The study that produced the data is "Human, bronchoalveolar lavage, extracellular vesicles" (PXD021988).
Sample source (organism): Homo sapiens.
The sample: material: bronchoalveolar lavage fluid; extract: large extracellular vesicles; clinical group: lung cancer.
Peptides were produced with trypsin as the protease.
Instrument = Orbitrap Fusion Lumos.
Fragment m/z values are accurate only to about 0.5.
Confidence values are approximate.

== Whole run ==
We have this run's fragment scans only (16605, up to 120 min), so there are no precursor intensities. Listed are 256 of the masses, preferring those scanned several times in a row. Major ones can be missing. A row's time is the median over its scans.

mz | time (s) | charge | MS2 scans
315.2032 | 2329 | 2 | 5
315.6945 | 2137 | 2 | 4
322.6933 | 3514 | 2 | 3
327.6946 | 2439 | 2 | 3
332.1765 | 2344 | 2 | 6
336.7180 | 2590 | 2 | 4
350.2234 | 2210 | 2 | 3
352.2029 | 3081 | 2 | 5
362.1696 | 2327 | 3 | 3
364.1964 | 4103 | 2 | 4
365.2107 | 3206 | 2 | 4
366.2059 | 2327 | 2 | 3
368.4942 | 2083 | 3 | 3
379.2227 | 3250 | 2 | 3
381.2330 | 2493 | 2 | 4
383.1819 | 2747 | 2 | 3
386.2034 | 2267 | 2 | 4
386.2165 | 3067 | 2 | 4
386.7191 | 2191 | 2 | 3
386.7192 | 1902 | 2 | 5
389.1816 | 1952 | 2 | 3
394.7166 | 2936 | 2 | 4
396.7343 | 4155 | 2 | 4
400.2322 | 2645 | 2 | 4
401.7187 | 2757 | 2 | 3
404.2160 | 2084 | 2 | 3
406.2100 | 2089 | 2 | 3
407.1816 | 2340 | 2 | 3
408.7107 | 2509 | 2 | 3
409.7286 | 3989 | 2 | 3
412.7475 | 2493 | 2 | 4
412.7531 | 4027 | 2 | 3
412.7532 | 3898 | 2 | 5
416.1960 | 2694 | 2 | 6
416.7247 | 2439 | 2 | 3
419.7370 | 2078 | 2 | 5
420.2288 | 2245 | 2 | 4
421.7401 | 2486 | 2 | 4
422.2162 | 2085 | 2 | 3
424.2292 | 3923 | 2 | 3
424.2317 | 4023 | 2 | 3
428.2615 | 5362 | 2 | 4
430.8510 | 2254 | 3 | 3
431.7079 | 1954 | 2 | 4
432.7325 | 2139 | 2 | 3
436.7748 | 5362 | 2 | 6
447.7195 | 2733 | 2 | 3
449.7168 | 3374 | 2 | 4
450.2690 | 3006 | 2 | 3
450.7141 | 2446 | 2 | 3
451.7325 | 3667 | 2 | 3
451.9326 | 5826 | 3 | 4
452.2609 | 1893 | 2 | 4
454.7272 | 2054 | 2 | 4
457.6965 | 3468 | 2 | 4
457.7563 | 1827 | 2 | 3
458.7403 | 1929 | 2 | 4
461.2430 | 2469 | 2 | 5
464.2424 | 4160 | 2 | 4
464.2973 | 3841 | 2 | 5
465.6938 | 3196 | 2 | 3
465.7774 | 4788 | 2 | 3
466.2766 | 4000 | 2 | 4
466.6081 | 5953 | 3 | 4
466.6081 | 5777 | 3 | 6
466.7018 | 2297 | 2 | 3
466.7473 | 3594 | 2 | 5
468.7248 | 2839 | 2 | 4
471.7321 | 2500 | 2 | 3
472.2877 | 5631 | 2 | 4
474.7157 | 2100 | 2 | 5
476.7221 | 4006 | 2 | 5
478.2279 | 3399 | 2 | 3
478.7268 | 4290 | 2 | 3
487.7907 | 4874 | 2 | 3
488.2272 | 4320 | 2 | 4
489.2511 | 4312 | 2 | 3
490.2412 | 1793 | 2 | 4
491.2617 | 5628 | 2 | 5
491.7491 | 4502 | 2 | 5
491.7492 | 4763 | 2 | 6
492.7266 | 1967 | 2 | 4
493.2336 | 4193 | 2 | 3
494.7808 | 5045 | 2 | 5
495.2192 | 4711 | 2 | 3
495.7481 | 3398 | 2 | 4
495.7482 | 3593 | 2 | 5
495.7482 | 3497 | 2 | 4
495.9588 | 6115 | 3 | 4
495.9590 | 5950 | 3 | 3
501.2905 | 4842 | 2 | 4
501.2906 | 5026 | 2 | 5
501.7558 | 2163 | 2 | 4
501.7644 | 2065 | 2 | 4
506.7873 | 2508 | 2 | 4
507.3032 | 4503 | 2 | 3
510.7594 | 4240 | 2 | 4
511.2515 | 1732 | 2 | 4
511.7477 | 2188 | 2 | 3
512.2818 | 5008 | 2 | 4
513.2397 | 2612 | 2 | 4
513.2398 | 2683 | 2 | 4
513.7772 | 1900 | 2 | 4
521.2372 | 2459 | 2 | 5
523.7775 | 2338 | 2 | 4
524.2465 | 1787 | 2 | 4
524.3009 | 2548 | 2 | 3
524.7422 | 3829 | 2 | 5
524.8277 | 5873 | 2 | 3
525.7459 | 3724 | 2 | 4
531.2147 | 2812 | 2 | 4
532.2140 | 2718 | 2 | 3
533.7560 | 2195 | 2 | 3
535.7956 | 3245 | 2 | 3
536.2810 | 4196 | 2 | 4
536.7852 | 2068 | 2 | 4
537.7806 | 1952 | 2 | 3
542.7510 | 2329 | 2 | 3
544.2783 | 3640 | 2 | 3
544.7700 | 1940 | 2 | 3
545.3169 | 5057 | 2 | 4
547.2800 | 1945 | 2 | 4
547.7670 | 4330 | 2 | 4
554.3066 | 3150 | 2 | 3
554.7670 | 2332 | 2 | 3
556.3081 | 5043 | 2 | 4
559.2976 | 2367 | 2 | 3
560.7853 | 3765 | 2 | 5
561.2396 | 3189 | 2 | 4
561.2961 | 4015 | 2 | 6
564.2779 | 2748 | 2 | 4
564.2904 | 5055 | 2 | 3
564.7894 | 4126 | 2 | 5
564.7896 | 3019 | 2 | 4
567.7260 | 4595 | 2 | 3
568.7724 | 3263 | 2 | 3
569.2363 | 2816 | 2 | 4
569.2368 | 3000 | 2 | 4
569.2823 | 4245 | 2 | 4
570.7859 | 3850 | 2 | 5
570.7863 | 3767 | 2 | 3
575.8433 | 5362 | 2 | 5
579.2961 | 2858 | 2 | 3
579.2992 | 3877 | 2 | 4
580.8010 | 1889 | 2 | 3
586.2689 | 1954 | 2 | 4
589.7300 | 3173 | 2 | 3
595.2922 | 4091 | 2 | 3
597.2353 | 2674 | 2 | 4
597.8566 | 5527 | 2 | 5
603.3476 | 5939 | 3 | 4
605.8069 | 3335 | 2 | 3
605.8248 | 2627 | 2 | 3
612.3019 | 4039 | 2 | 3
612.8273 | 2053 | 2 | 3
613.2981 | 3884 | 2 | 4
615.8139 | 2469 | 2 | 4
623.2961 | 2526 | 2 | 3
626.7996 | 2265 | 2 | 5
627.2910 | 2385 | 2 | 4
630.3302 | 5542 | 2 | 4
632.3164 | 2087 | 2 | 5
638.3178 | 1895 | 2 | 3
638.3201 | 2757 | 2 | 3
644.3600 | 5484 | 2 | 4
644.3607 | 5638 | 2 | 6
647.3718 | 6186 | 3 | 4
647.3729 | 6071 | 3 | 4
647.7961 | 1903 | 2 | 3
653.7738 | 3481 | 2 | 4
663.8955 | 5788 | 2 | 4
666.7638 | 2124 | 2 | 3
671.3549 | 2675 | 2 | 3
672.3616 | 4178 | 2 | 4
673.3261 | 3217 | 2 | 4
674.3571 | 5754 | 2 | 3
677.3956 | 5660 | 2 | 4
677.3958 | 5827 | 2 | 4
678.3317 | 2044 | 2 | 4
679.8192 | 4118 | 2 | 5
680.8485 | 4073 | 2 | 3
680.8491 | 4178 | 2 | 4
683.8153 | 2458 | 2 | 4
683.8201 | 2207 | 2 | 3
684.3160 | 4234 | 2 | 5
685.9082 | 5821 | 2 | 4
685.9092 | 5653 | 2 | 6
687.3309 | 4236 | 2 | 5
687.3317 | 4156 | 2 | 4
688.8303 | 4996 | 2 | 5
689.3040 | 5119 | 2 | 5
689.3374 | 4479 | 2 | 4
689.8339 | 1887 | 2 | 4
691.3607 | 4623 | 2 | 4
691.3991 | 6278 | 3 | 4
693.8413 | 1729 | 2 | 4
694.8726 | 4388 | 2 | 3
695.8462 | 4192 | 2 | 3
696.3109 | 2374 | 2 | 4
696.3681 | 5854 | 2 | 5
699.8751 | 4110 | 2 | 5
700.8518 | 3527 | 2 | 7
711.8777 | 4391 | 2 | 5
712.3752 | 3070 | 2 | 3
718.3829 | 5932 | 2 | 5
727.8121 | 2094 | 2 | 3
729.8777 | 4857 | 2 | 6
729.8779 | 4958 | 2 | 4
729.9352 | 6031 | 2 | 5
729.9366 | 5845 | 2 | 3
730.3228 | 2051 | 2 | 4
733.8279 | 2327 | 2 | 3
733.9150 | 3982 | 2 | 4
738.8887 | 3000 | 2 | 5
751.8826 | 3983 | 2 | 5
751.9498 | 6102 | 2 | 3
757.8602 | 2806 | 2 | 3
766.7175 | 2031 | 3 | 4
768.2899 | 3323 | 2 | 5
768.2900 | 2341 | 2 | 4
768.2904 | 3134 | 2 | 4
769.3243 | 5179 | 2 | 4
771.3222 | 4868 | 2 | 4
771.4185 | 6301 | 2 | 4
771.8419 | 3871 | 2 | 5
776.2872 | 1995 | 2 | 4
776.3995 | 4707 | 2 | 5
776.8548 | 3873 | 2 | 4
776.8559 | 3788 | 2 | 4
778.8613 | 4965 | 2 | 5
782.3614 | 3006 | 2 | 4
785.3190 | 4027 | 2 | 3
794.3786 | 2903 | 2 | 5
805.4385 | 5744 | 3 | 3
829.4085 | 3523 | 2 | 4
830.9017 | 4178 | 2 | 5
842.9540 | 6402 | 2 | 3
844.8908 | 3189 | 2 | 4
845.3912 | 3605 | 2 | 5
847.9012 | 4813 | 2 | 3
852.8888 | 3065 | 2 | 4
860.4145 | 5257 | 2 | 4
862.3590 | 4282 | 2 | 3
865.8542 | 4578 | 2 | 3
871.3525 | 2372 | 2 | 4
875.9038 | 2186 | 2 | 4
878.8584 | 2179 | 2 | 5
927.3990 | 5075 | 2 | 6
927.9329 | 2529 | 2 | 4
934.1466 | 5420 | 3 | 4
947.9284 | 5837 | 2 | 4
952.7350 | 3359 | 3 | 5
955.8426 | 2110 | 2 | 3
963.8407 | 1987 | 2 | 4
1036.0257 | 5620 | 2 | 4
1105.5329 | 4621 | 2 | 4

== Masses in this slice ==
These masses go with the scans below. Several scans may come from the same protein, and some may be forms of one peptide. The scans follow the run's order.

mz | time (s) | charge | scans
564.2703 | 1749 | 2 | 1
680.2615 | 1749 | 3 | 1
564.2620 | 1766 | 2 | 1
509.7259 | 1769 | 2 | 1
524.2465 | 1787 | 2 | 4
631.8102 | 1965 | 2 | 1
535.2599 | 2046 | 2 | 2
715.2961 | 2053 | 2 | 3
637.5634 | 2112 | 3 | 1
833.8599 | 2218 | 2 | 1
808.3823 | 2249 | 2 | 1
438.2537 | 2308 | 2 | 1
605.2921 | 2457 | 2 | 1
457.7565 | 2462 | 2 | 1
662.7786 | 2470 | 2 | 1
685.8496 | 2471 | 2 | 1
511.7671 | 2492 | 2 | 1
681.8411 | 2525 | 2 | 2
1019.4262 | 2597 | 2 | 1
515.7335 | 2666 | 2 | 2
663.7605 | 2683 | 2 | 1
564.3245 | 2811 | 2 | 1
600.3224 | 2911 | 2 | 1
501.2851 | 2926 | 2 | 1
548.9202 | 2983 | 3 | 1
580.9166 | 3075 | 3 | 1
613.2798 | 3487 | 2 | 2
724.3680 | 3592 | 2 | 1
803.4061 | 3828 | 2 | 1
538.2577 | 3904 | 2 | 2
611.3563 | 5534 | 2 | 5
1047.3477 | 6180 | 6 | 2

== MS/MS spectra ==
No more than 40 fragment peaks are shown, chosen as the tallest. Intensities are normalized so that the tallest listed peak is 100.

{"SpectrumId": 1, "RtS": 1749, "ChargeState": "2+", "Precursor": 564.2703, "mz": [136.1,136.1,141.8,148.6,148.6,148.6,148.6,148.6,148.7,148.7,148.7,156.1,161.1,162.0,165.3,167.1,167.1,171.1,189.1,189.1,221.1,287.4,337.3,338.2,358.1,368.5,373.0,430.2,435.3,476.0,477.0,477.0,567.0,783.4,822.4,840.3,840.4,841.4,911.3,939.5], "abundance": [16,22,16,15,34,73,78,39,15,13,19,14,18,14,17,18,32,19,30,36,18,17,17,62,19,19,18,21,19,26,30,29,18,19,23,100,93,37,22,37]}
Annotation: 338.2 [y2] | 783.4 [y6] | 840.3 [y7] | 939.5 [y8] | 189.1 [b2] | 822.4 [y7-H2O] | 171.1 [b2-H2O] | 161.1 [a2] | 136.1 [Y immonium]
Best candidate: STVGTQTDYR (confidence 90%)
From: Cilia- and flagella-associated protein 91 (CFAP91, Q7Z4T9)

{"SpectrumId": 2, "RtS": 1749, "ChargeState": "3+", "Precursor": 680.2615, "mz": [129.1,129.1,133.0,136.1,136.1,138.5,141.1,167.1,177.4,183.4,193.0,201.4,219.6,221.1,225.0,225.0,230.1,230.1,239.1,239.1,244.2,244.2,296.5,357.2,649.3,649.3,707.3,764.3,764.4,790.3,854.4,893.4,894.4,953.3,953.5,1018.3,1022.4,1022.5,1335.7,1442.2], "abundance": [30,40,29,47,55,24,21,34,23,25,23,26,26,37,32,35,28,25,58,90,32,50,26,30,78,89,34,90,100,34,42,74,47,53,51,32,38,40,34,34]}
Annotation: 201.4 [y3(2+)] | 649.3 [y5] | 764.4 [y6] | 893.4 [y7] | 1022.5 [y8] | 230.1 [b2] | 136.1 [Y immonium] | 894.4 [y7 iso1]
Best candidate: KTGC(cam)C(cam)YSC(cam)EEDSC(cam)QVR (confidence 90%)
From: Mucin-5B (MUC5B, Q9HC84)

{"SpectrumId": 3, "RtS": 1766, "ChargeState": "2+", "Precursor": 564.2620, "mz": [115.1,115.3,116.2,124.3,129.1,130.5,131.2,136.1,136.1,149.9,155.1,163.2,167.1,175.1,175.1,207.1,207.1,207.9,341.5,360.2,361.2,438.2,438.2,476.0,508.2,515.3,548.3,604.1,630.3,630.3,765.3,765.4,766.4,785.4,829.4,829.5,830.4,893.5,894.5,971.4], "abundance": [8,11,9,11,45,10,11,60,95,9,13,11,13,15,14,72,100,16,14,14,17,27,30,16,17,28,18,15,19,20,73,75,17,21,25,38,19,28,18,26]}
Annotation: no ion series assigned
Best candidate: no confident match

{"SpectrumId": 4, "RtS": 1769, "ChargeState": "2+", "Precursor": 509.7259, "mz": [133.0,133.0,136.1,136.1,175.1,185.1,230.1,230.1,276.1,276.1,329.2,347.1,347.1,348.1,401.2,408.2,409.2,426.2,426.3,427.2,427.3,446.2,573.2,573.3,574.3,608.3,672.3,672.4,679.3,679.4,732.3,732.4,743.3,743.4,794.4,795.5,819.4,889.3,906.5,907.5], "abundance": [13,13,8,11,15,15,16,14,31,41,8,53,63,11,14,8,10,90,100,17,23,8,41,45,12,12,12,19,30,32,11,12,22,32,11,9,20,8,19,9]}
Annotation: 175.1 [y1] | 329.2 [y3] | 426.3 [y4] | 573.3 [y5] | 672.4 [y6] | 743.4 [y7] | 276.1 [b2] | 347.1 [b3] | 446.2 [b4] | 408.2 [y4-H2O] | 409.2 [y4-NH3] | 133.0 [a1] | 427.2 [y4 iso1] | 574.3 [y5 iso1]
Best candidate: C(cam)DAVM(ox)PPGR (confidence 99%)
From: Epidermal growth factor receptor kinase substrate 8-like protein 1 (EPS8L1, Q8TE68)

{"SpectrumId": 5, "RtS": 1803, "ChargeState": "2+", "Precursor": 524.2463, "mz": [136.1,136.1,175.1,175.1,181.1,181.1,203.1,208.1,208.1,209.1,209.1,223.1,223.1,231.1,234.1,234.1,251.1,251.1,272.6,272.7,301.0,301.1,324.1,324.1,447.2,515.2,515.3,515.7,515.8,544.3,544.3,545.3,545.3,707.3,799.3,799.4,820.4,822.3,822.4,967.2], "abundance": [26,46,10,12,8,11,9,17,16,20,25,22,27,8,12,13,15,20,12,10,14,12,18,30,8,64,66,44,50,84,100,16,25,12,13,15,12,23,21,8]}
Annotation: 175.1 [y1] | 447.2 [y4] | 544.3 [y5] | 272.6 [y5(2+)] | 707.3 [y6] | 822.3 [y7] | 208.1 [b2-H2O] | 209.1 [b2-NH3] | 324.1 [b3-NH3] | 515.3 [precursor-H2O(2+)] | 136.1 [Y immonium] | 545.3 [y5 iso1]
Best candidate: QPDYPGSQR (confidence 99%)
From: Transmembrane channel-like protein 5 (TMC5, Q6UXY8)

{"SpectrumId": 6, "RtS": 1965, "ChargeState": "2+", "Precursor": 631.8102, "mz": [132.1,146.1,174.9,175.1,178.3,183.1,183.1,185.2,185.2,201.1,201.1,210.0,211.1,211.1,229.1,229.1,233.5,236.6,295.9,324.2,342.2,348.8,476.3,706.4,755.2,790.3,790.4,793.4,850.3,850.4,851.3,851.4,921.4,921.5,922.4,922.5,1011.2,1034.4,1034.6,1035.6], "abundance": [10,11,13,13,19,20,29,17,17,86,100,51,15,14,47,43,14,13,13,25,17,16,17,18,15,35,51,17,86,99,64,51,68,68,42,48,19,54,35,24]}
Annotation: 476.3 [y4] | 706.4 [y6] | 793.4 [y7] | 850.4 [y8] | 921.5 [y9] | 1034.4 [y10] | 229.1 [b2] | 342.2 [b3] | 324.2 [b3-H2O] | 201.1 [a2] | 851.3 [y8 iso1] | 922.4 [y9 iso1]
Best candidate: EVLAGSETAEEK (confidence 99%)
From: Glutamate-rich protein 3 (ERICH3, Q5RHP9)

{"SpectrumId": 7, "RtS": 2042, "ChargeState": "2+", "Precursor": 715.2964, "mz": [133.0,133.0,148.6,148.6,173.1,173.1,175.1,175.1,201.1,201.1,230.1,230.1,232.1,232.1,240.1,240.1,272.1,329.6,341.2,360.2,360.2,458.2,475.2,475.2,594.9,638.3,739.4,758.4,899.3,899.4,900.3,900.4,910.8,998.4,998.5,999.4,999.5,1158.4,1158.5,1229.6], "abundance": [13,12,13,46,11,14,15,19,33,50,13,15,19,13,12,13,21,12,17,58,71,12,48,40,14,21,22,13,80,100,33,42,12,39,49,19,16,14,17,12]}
Annotation: no ion series assigned
Best candidate: not identified

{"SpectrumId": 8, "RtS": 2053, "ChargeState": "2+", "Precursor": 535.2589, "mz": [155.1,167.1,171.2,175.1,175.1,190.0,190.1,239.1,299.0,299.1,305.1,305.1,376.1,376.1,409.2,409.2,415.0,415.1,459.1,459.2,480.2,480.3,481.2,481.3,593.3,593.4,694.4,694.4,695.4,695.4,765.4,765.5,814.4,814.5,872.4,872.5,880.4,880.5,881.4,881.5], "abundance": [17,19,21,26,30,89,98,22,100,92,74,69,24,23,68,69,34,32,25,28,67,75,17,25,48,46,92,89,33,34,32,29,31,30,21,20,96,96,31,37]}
Annotation: 175.1 [y1] | 409.2 [y3] | 480.3 [y4] | 593.3 [y5] | 694.4 [y6] | 765.4 [y7] | 880.4 [y8] | 190.1 [b1] | 305.1 [b2] | 376.1 [b3] | 459.2 [b4-H2O] | 481.2 [y4 iso1]
Best candidate: (ac)-M(ox)DATIAPHR (confidence 99%)
From: Adenylate kinase 8 (AK8, Q96MA6)

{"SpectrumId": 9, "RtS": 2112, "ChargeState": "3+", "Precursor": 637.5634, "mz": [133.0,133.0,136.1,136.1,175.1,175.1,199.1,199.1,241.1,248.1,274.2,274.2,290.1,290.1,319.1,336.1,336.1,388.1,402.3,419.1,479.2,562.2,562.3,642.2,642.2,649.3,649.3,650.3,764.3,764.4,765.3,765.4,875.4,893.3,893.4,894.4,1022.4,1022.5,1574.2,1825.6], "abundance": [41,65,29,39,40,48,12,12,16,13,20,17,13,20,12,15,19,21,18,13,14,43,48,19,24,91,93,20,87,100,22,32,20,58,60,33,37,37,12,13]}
Compared with scan 2, the neutral mass is about 128.09 Da lighter. The peaks in common include scan 2's y5, y6, y7 and y8.
Annotation: 175.1 [y1] | 274.2 [y2] | 402.3 [y3] | 562.3 [y4] | 649.3 [y5] | 764.4 [y6] | 893.4 [y7] | 1022.5 [y8] | 319.1 [b3] | 479.2 [b4] | 642.2 [b5] | 875.4 [y7-H2O] | 136.1 [Y immonium] | 650.3 [y5 iso1] | 765.3 [y6 iso1] | 894.4 [y7 iso1]
Best candidate: TGC(cam)C(cam)YSC(cam)EEDSC(cam)QVR (confidence 99%)
From: Mucin-5B (MUC5B, Q9HC84)

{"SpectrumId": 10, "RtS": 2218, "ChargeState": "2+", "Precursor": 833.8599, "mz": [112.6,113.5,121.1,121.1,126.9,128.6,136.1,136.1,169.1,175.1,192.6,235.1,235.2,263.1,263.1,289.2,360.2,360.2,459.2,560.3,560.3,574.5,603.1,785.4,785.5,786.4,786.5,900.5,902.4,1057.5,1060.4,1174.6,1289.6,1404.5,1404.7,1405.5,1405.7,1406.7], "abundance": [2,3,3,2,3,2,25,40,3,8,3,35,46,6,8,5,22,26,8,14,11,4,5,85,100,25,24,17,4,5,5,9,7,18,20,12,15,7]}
Annotation: 175.1 [y1] | 289.2 [y2] | 360.2 [y3] | 459.2 [y4] | 560.3 [y5] | 785.5 [y7] | 900.5 [y8] | 1060.4 [y9] | 1174.6 [y10] | 1404.7 [y12] | 263.1 [b2] | 235.2 [a2] | 786.4 [y7 iso1]
Best candidate: YVDDNC(cam)DPQTVANR (confidence 99%)
From: Aldehyde dehydrogenase family 3 member B1 (ALDH3B1, P43353) (or a close relative)

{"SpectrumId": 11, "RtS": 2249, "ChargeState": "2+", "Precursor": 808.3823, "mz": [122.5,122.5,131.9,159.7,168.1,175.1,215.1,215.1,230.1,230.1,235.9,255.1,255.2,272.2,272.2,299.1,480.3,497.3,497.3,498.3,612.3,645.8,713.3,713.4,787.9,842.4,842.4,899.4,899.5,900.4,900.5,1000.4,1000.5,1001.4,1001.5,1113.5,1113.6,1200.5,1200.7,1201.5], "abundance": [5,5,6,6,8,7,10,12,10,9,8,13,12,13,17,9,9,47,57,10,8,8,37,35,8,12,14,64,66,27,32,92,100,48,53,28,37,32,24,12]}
Annotation: 175.1 [y1] | 272.2 [y2] | 497.3 [y4] | 713.3 [y6] | 842.4 [y7] | 899.5 [y8] | 1000.5 [y9] | 1113.6 [y10] | 1200.5 [y11] | 215.1 [b2] | 255.1 [y2-NH3] | 480.3 [y4-NH3] | 498.3 [y4 iso1] | 900.4 [y8 iso1] | 1001.4 [y9 iso1]
Best candidate: VDNSSLTGESEPQPR (confidence 99%)
From: Potassium-transporting ATPase alpha chain 2 (ATP12A, P54707)

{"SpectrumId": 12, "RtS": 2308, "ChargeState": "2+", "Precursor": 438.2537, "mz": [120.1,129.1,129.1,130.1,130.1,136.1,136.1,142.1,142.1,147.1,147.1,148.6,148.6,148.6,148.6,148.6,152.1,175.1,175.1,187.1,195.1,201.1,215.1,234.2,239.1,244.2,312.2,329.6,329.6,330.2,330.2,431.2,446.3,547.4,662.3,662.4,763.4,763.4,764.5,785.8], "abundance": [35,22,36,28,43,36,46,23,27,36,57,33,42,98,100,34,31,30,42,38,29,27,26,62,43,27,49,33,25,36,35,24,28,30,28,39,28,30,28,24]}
Annotation: no ion series assigned
Best candidate: no confident match

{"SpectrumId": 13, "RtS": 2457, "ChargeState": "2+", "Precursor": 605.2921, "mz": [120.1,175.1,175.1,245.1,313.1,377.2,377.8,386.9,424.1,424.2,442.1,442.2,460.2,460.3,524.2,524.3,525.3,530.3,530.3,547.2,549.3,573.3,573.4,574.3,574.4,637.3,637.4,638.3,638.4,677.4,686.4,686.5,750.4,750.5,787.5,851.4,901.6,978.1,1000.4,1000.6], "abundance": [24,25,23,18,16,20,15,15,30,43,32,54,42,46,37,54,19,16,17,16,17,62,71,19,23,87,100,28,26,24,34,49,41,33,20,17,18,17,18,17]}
Annotation: 175.1 [y1] | 377.2 [y3] | 524.3 [y4] | 637.4 [y5] | 750.4 [y6] | 851.4 [y7] | 245.1 [b2] | 460.3 [b4] | 573.4 [b5] | 686.5 [b6] | 442.2 [b4-H2O] | 525.3 [y4 iso1] | 574.3 [b5 iso1] | 638.3 [y5 iso1]
Best candidate: EDNTLIM(ox)TTR (confidence 99%)
From: BBSome complex member BBS1 (BBS1, Q8NFJ9)

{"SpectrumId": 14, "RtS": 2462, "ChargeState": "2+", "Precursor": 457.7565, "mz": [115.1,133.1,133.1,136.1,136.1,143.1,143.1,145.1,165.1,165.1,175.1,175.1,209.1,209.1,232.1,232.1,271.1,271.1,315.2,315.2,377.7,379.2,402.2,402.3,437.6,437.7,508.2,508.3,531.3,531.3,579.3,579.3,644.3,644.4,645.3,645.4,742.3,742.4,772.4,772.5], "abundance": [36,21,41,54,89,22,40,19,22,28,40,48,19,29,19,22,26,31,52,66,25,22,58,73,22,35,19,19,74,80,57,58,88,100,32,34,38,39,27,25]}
Annotation: 175.1 [y1] | 232.1 [y2] | 402.3 [y4] | 531.3 [y5] | 644.4 [y6] | 772.4 [y7] | 143.1 [b2] | 271.1 [b3] | 115.1 [a2] | 645.3 [y6 iso1]
Best candidate: AAQLQ(deam)GLGR (confidence 99%)
From: Aldehyde dehydrogenase family 3 member B1 (ALDH3B1, P43353)

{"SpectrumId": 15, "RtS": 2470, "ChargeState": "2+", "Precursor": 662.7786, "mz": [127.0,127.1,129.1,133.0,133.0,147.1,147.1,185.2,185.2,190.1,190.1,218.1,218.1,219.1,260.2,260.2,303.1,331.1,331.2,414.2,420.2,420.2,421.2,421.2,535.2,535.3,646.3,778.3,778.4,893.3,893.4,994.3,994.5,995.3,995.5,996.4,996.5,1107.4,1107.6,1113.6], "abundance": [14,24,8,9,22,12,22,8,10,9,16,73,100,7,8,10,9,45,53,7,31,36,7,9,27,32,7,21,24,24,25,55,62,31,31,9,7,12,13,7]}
Annotation: 147.1 [y1] | 260.2 [y2] | 420.2 [y3] | 535.3 [y4] | 778.4 [y6] | 893.4 [y7] | 994.5 [y8] | 1107.6 [y9] | 218.1 [b2] | 331.2 [b3] | 129.1 [y1-H2O] | 646.3 [y5-H2O] | 414.2 [b4-H2O] | 133.0 [a1] | 190.1 [a2] | 303.1 [a3] | 421.2 [y3 iso1] | 995.3 [y8 iso1]
Best candidate: C(cam)GLTDNEN(deam)C(cam)LK (confidence 98%)
From: Mucin-5B (MUC5B, Q9HC84)

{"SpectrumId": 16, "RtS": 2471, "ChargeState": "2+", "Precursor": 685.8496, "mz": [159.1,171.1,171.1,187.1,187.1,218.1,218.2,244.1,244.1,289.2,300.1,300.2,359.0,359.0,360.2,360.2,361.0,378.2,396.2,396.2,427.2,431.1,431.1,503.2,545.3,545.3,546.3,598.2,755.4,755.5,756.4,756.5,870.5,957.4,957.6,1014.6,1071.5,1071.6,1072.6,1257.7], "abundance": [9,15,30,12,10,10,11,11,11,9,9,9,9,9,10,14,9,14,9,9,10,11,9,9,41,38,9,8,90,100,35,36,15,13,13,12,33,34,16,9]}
Annotation: 218.2 [y2] | 289.2 [y3] | 360.2 [y4] | 545.3 [y6] | 755.5 [y8] | 378.2 [y8(2+)] | 870.5 [y9] | 957.6 [y10] | 1014.6 [y11] | 1071.6 [y12] | 1257.7 [y14] | 171.1 [b2] | 300.2 [b3] | 396.2 [b5-H2O] | 598.2 [b7-H2O] | 756.4 [y8 iso1] | 1072.6 [y12 iso1]
Best candidate: LGEGGSDPIGQAAAK (confidence 99%)
From: Glutamate-rich protein 3 (ERICH3, Q5RHP9)

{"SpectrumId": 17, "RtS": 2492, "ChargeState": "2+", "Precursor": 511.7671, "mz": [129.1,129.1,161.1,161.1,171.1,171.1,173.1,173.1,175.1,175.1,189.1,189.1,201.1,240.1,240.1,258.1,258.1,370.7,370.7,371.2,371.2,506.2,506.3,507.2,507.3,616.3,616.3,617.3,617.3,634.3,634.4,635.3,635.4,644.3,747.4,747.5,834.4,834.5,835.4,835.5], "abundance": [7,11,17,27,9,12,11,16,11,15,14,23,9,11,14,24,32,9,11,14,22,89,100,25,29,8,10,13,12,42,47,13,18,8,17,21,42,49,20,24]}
Annotation: 175.1 [y1] | 506.3 [y4] | 634.4 [y5] | 747.5 [y6] | 834.5 [y7] | 189.1 [b2] | 616.3 [y5-H2O] | 617.3 [y5-NH3] | 171.1 [b2-H2O] | 258.1 [b3-H2O] | 371.2 [b4-H2O] | 161.1 [a2] | 507.2 [y4 iso1] | 635.3 [y5 iso1] | 835.4 [y7 iso1]
Best candidate: TSSIQPSFR (confidence 99%)
From: Transmembrane channel-like protein 5 (TMC5, Q6UXY8)

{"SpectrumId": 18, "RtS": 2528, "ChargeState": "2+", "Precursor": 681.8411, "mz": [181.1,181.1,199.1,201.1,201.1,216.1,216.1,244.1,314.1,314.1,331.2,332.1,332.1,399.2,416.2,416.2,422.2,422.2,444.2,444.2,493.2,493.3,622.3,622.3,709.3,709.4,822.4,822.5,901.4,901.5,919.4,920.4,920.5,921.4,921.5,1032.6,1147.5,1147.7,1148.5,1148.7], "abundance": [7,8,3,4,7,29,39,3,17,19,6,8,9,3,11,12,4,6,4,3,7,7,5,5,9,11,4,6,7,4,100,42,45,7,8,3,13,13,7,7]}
Annotation: 422.2 [y4] | 493.3 [y5] | 622.3 [y6] | 709.4 [y7] | 822.5 [y8] | 919.4 [y9] | 1032.6 [y10] | 1147.7 [y11] | 216.1 [b2] | 331.2 [b3] | 444.2 [b4] | 901.4 [y9-H2O] | 199.1 [b2-NH3] | 314.1 [b3-NH3] | 416.2 [a4] | 920.4 [y9 iso1] | 1148.5 [y11 iso1]
Best candidate: SQDIPLSEASSTK (confidence 99%)
From: Dual oxidase maturation factor 1 (DUOXA1, Q1HG43)

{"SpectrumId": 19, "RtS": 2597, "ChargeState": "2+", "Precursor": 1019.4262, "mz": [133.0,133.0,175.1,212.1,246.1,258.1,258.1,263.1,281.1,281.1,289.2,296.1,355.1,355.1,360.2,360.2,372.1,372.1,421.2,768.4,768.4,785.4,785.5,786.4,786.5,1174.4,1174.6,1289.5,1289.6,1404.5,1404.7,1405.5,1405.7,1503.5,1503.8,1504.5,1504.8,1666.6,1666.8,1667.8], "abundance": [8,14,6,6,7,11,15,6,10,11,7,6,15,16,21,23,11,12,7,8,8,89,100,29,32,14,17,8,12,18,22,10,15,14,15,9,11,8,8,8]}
Against scan 10, this peptide measures about 371.13 Da heavier. Shared peaks include scan 10's y1, y2, y3, y7, y10 and y12.
Annotation: 175.1 [y1] | 289.2 [y2] | 360.2 [y3] | 785.5 [y7] | 1174.6 [y10] | 1289.6 [y11] | 1404.7 [y12] | 1503.8 [y13] | 1666.8 [y14] | 212.1 [b2] | 372.1 [b3] | 768.4 [y7-NH3] | 355.1 [b3-NH3] | 786.4 [y7 iso1] | 1667.8 [y14 iso1]
Best candidate: NPC(cam)YVDDNC(cam)DPQTVANR (confidence 99%)
From: Aldehyde dehydrogenase family 3 member B1 (ALDH3B1, P43353) (or a close relative)

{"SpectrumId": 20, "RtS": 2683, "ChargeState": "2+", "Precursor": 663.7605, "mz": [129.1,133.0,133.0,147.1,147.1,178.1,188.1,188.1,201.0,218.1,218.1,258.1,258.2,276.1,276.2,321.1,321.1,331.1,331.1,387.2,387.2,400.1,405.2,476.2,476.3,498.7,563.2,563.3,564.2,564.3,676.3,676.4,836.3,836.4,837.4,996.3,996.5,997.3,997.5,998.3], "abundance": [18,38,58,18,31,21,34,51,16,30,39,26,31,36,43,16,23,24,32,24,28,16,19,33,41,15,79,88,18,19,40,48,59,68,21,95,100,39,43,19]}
Annotation: 147.1 [y1] | 276.2 [y2] | 405.2 [y3] | 476.3 [y4] | 563.3 [y5] | 676.4 [y6] | 836.4 [y7] | 996.5 [y8] | 498.7 [y8(2+)] | 331.1 [b3] | 129.1 [y1-H2O] | 258.1 [y2-H2O] | 387.2 [y3-H2O] | 564.2 [y5 iso1] | 837.4 [y7 iso1] | 997.3 [y8 iso1]
Best candidate: (ac)-AGC(cam)C(cam)C(cam)LSAEEK (confidence 99%)
From: Guanine nucleotide-binding protein subunit alpha-14 (GNA14, O95837)

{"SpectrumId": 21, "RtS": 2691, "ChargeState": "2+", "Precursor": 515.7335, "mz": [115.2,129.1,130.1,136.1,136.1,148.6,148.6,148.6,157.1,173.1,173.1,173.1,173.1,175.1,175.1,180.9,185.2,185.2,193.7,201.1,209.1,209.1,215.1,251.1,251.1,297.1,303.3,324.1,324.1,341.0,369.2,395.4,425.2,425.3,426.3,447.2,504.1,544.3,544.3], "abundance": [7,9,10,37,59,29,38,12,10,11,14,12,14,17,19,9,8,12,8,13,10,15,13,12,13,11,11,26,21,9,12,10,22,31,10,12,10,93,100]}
Relative to scan 5, the neutral mass is about 17.03 Da lighter. Recurring here: that scan's y1, y4 and y5.
Annotation: 175.1 [y1] | 303.3 [y2] | 447.2 [y4] | 544.3 [y5] | 209.1 [b2] | 324.1 [b3] | 157.1 [y1-H2O] | 136.1 [Y immonium]
Best candidate: (pyro)-QPDYPGSQR (confidence 99%)
From: Transmembrane channel-like protein 5 (TMC5, Q6UXY8)

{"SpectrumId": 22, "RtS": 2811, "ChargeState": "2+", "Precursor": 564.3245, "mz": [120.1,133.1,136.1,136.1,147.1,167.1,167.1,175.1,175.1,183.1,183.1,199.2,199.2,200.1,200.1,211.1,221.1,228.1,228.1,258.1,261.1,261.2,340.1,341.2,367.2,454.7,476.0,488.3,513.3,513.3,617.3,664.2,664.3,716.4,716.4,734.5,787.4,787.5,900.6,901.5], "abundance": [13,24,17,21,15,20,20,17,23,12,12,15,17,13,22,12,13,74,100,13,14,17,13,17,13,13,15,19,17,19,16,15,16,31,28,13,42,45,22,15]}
Annotation: 147.1 [y1] | 261.2 [y2] | 488.3 [y4] | 617.3 [y5] | 716.4 [y6] | 787.5 [y7] | 900.6 [y8] | 228.1 [b2] | 341.2 [b3] | 211.1 [b2-NH3] | 200.1 [a2] | 901.5 [y8 iso1]
Best candidate: LNIAVEQVNK (confidence 99%)
From: Potassium-transporting ATPase alpha chain 2 (ATP12A, P54707)

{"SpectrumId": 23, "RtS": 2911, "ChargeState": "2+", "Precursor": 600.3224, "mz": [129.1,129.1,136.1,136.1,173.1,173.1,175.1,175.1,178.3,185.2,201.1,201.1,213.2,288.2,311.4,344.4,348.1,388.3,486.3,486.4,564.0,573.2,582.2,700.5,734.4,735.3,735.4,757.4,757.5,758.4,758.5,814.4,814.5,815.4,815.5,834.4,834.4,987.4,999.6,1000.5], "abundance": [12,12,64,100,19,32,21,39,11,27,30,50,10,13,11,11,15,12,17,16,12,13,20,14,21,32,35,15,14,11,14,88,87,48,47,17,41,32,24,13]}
Annotation: 175.1 [y1] | 288.2 [y2] | 486.3 [y4] | 700.5 [y6] | 757.4 [y7] | 814.4 [y8] | 999.6 [y10] | 201.1 [b2] | 582.2 [b7-NH3] | 173.1 [a2] | 1000.5 [y10 iso1]
Best candidate: AEGQGGVDVVLR (confidence 99%)
From: Glutamate-rich protein 3 (ERICH3, Q5RHP9)

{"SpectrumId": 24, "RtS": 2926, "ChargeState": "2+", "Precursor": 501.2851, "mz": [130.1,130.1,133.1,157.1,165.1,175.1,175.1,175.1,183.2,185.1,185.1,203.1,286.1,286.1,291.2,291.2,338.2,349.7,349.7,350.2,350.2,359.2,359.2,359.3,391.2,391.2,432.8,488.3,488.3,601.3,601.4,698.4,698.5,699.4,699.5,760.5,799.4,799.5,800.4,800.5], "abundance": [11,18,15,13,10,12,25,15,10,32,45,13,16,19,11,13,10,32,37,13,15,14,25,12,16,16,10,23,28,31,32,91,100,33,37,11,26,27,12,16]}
Annotation: 359.2 [y3] | 488.3 [y4] | 601.4 [y5] | 698.5 [y6] | 349.7 [y6(2+)] | 799.5 [y7] | 203.1 [b2] | 157.1 [y1-H2O] | 185.1 [b2-H2O] | 286.1 [b3-H2O] | 175.1 [y1 or a2] | 699.4 [y6 iso1] | 800.4 [y7 iso1]
Best candidate: TTTPLELAR (confidence 99%)
From: Cadherin-related family member 4 (CDHR4, A6H8M9)

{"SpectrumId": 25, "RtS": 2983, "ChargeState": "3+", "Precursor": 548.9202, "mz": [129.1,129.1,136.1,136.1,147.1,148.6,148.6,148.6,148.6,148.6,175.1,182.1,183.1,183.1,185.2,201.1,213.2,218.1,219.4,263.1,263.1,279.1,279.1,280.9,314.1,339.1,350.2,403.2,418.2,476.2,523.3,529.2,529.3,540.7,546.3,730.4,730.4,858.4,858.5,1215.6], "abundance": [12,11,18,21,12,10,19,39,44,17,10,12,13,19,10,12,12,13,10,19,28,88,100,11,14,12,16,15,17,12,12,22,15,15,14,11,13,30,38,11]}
Annotation: no ion series assigned
Best candidate: none found

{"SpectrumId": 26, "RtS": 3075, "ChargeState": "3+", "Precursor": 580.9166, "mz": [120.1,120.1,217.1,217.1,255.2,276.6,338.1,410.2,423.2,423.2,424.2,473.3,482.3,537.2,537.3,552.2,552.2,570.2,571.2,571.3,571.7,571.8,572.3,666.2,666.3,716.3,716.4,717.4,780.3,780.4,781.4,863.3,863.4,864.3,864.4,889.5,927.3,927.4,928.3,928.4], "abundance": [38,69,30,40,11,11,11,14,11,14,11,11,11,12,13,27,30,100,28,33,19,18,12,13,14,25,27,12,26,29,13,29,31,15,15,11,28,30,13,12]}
Annotation: 537.3 [y4] | 666.3 [y5] | 780.4 [y6] | 927.4 [y7] | 570.2 [b5] | 552.2 [b5-H2O] | 120.1 [F immonium] | 571.2 [b5 iso1] | 781.4 [y6 iso1] | 928.3 [y7 iso1]
Best candidate: C(cam)PPSQPFFNEDQM(ox)K (confidence 90%)
From: Mucin-5B (MUC5B, Q9HC84)

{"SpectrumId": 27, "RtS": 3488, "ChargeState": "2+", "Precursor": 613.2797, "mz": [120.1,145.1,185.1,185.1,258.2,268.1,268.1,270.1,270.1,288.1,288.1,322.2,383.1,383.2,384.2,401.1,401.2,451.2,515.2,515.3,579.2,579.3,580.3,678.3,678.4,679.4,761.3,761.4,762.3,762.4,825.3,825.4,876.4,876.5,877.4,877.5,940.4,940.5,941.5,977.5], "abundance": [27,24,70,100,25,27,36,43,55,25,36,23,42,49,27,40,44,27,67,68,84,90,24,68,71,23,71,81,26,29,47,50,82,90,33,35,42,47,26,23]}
Annotation: 322.2 [y2] | 451.2 [y3] | 579.3 [y4] | 678.4 [y5] | 825.4 [y6] | 940.5 [y7] | 185.1 [b2] | 401.2 [b4] | 268.1 [b3-H2O] | 383.2 [b4-H2O] | 258.2 [a3] | 120.1 [F immonium] | 580.3 [y4 iso1] | 679.4 [y5 iso1] | 941.5 [y7 iso1]
Best candidate: (ac)-AATDFVQEM(ox)R (confidence 99%)
From: Small integral membrane protein 5 (SMIM5, Q71RC9)

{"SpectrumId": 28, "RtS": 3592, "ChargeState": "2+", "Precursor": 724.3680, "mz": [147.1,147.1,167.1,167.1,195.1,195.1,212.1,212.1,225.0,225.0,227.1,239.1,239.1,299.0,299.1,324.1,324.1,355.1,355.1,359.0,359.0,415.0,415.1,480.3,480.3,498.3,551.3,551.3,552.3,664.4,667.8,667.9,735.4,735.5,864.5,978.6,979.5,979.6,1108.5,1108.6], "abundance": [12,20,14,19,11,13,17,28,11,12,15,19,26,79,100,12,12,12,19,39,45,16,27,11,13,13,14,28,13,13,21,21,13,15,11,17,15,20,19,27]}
Annotation: no ion series assigned
Best candidate: not identified

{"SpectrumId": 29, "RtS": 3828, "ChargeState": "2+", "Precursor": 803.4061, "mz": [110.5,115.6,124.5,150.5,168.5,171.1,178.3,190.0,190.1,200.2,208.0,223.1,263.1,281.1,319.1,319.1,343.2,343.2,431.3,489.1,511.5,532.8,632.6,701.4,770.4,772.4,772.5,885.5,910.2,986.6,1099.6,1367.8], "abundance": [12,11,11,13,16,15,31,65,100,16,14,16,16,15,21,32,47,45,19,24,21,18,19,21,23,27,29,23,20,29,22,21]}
Annotation: 343.2 [y3] | 701.4 [y6] | 772.5 [y7] | 885.5 [y8] | 986.6 [y9] | 1099.6 [y10] | 190.1 [b1] | 319.1 [b2] | 489.1 [b4-H2O]
Best candidate: (ac)-M(ox)ESTLTLATEQPVK (confidence 99%)
From: Ectonucleotide pyrophosphatase/phosphodiesterase family member 3 (ENPP3, O14638)

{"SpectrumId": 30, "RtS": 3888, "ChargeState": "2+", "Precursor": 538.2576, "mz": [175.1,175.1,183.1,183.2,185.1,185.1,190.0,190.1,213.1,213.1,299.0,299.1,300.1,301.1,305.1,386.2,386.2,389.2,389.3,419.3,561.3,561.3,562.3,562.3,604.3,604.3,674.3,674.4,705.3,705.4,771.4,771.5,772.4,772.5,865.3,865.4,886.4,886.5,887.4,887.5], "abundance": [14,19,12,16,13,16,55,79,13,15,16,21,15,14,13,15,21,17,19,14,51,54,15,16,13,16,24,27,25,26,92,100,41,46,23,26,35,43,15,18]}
Annotation: 175.1 [y1] | 389.3 [y3] | 561.3 [y5] | 674.4 [y6] | 771.5 [y7] | 386.2 [y7(2+)] | 886.5 [y8] | 190.1 [b1] | 305.1 [b2] | 562.3 [y5 iso1] | 772.4 [y7 iso1] | 887.4 [y8 iso1]
Best candidate: (ac)-M(ox)DPLGDTLR (confidence 99%)
From: Aldehyde dehydrogenase family 3 member B1 (ALDH3B1, P43353)

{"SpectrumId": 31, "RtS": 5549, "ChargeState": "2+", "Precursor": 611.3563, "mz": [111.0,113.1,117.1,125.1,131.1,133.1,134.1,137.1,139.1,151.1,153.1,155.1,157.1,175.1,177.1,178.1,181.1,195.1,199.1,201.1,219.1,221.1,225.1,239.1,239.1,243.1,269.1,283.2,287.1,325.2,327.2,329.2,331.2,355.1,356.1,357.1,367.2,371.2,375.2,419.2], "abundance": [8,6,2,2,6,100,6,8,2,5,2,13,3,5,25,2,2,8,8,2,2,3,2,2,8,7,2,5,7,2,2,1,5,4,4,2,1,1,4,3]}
Annotation: no ion series assigned
Best candidate: no confident match

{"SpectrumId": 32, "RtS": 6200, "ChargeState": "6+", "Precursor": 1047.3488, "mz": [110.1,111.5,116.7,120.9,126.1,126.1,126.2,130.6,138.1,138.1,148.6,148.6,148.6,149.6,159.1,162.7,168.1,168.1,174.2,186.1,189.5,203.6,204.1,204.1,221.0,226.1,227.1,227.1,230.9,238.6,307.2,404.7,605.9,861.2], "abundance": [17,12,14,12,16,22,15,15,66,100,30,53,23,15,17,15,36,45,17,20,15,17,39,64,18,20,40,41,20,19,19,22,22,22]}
Annotation: no ion series assigned
Best candidate: none found

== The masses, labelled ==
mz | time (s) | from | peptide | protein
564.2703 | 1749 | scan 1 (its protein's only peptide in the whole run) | STVGTQTDYR | CFAP91 (rests on one peptide)
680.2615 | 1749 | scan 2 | KTGC(cam)C(cam)YSC(cam)EEDSC(cam)QVR | MUC5B
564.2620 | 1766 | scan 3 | no label | -
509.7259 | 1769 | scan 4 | C(cam)DAVM(ox)PPGR | EPS8L1
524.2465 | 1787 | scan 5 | QPDYPGSQR | TMC5
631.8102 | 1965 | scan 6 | EVLAGSETAEEK | ERICH3
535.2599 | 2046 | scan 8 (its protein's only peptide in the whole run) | (ac)-M(ox)DATIAPHR | AK8 (rests on one peptide)
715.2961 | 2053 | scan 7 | no label | -
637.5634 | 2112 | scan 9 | TGC(cam)C(cam)YSC(cam)EEDSC(cam)QVR | MUC5B
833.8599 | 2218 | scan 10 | YVDDNC(cam)DPQTVANR | ALDH3B1 (or a close relative)
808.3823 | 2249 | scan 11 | VDNSSLTGESEPQPR | ATP12A
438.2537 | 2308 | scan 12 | no label | -
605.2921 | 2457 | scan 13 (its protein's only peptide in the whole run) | EDNTLIM(ox)TTR | BBS1 (rests on one peptide)
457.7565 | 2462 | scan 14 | AAQLQ(deam)GLGR | ALDH3B1
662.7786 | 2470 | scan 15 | C(cam)GLTDNEN(deam)C(cam)LK | MUC5B
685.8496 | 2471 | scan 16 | LGEGGSDPIGQAAAK | ERICH3
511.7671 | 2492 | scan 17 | TSSIQPSFR | TMC5
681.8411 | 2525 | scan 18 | SQDIPLSEASSTK | DUOXA1
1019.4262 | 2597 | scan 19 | NPC(cam)YVDDNC(cam)DPQTVANR | ALDH3B1 (or a close relative)
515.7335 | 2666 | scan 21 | (pyro)-QPDYPGSQR | TMC5
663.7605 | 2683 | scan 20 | (ac)-AGC(cam)C(cam)C(cam)LSAEEK | GNA14
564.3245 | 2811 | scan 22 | LNIAVEQVNK | ATP12A
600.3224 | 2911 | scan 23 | AEGQGGVDVVLR | ERICH3
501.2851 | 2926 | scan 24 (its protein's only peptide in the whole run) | TTTPLELAR | CDHR4 (rests on one peptide)
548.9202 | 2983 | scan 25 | no label | -
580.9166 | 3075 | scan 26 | C(cam)PPSQPFFNEDQM(ox)K | MUC5B
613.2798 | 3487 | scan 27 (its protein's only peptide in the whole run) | (ac)-AATDFVQEM(ox)R | SMIM5 (rests on one peptide)
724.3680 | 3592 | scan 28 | no label | -
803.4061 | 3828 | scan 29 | (ac)-M(ox)ESTLTLATEQPVK | ENPP3
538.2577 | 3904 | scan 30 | (ac)-M(ox)DPLGDTLR | ALDH3B1
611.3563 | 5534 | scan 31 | no label | -
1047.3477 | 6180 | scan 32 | no label | -

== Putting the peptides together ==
- Scans 2, 9, 15 and 26: 4 peptides of Mucin-5B (MUC5B, Q9HC84). These scans cover residues 469-479, 1200-1213 and 5646-5661 of its 5762 residues.
- Scans 5, 17 and 21: 2 peptides of Transmembrane channel-like protein 5 (TMC5, Q6UXY8). These scans cover residues 125-133 and 268-276 of its 1006 residues.
- Scans 6, 16 and 23: 3 peptides of Glutamate-rich protein 3 (ERICH3, Q5RHP9). These scans cover residues 851-865, 1258-1269 and 1358-1369 of its 1530 residues.
- Scans 10, 14, 19 and 30: 4 peptides of Aldehyde dehydrogenase family 3 member B1 (ALDH3B1, P43353). These scans cover residues 1-9, 27-35 and 215-231 of its 468 residues. 2 of the peptides could also come from a close relative.
- Scans 11 and 22: 2 peptides of Potassium-transporting ATPase alpha chain 2 (ATP12A, P54707). These scans cover residues 228-242 and 663-672 of its 1039 residues.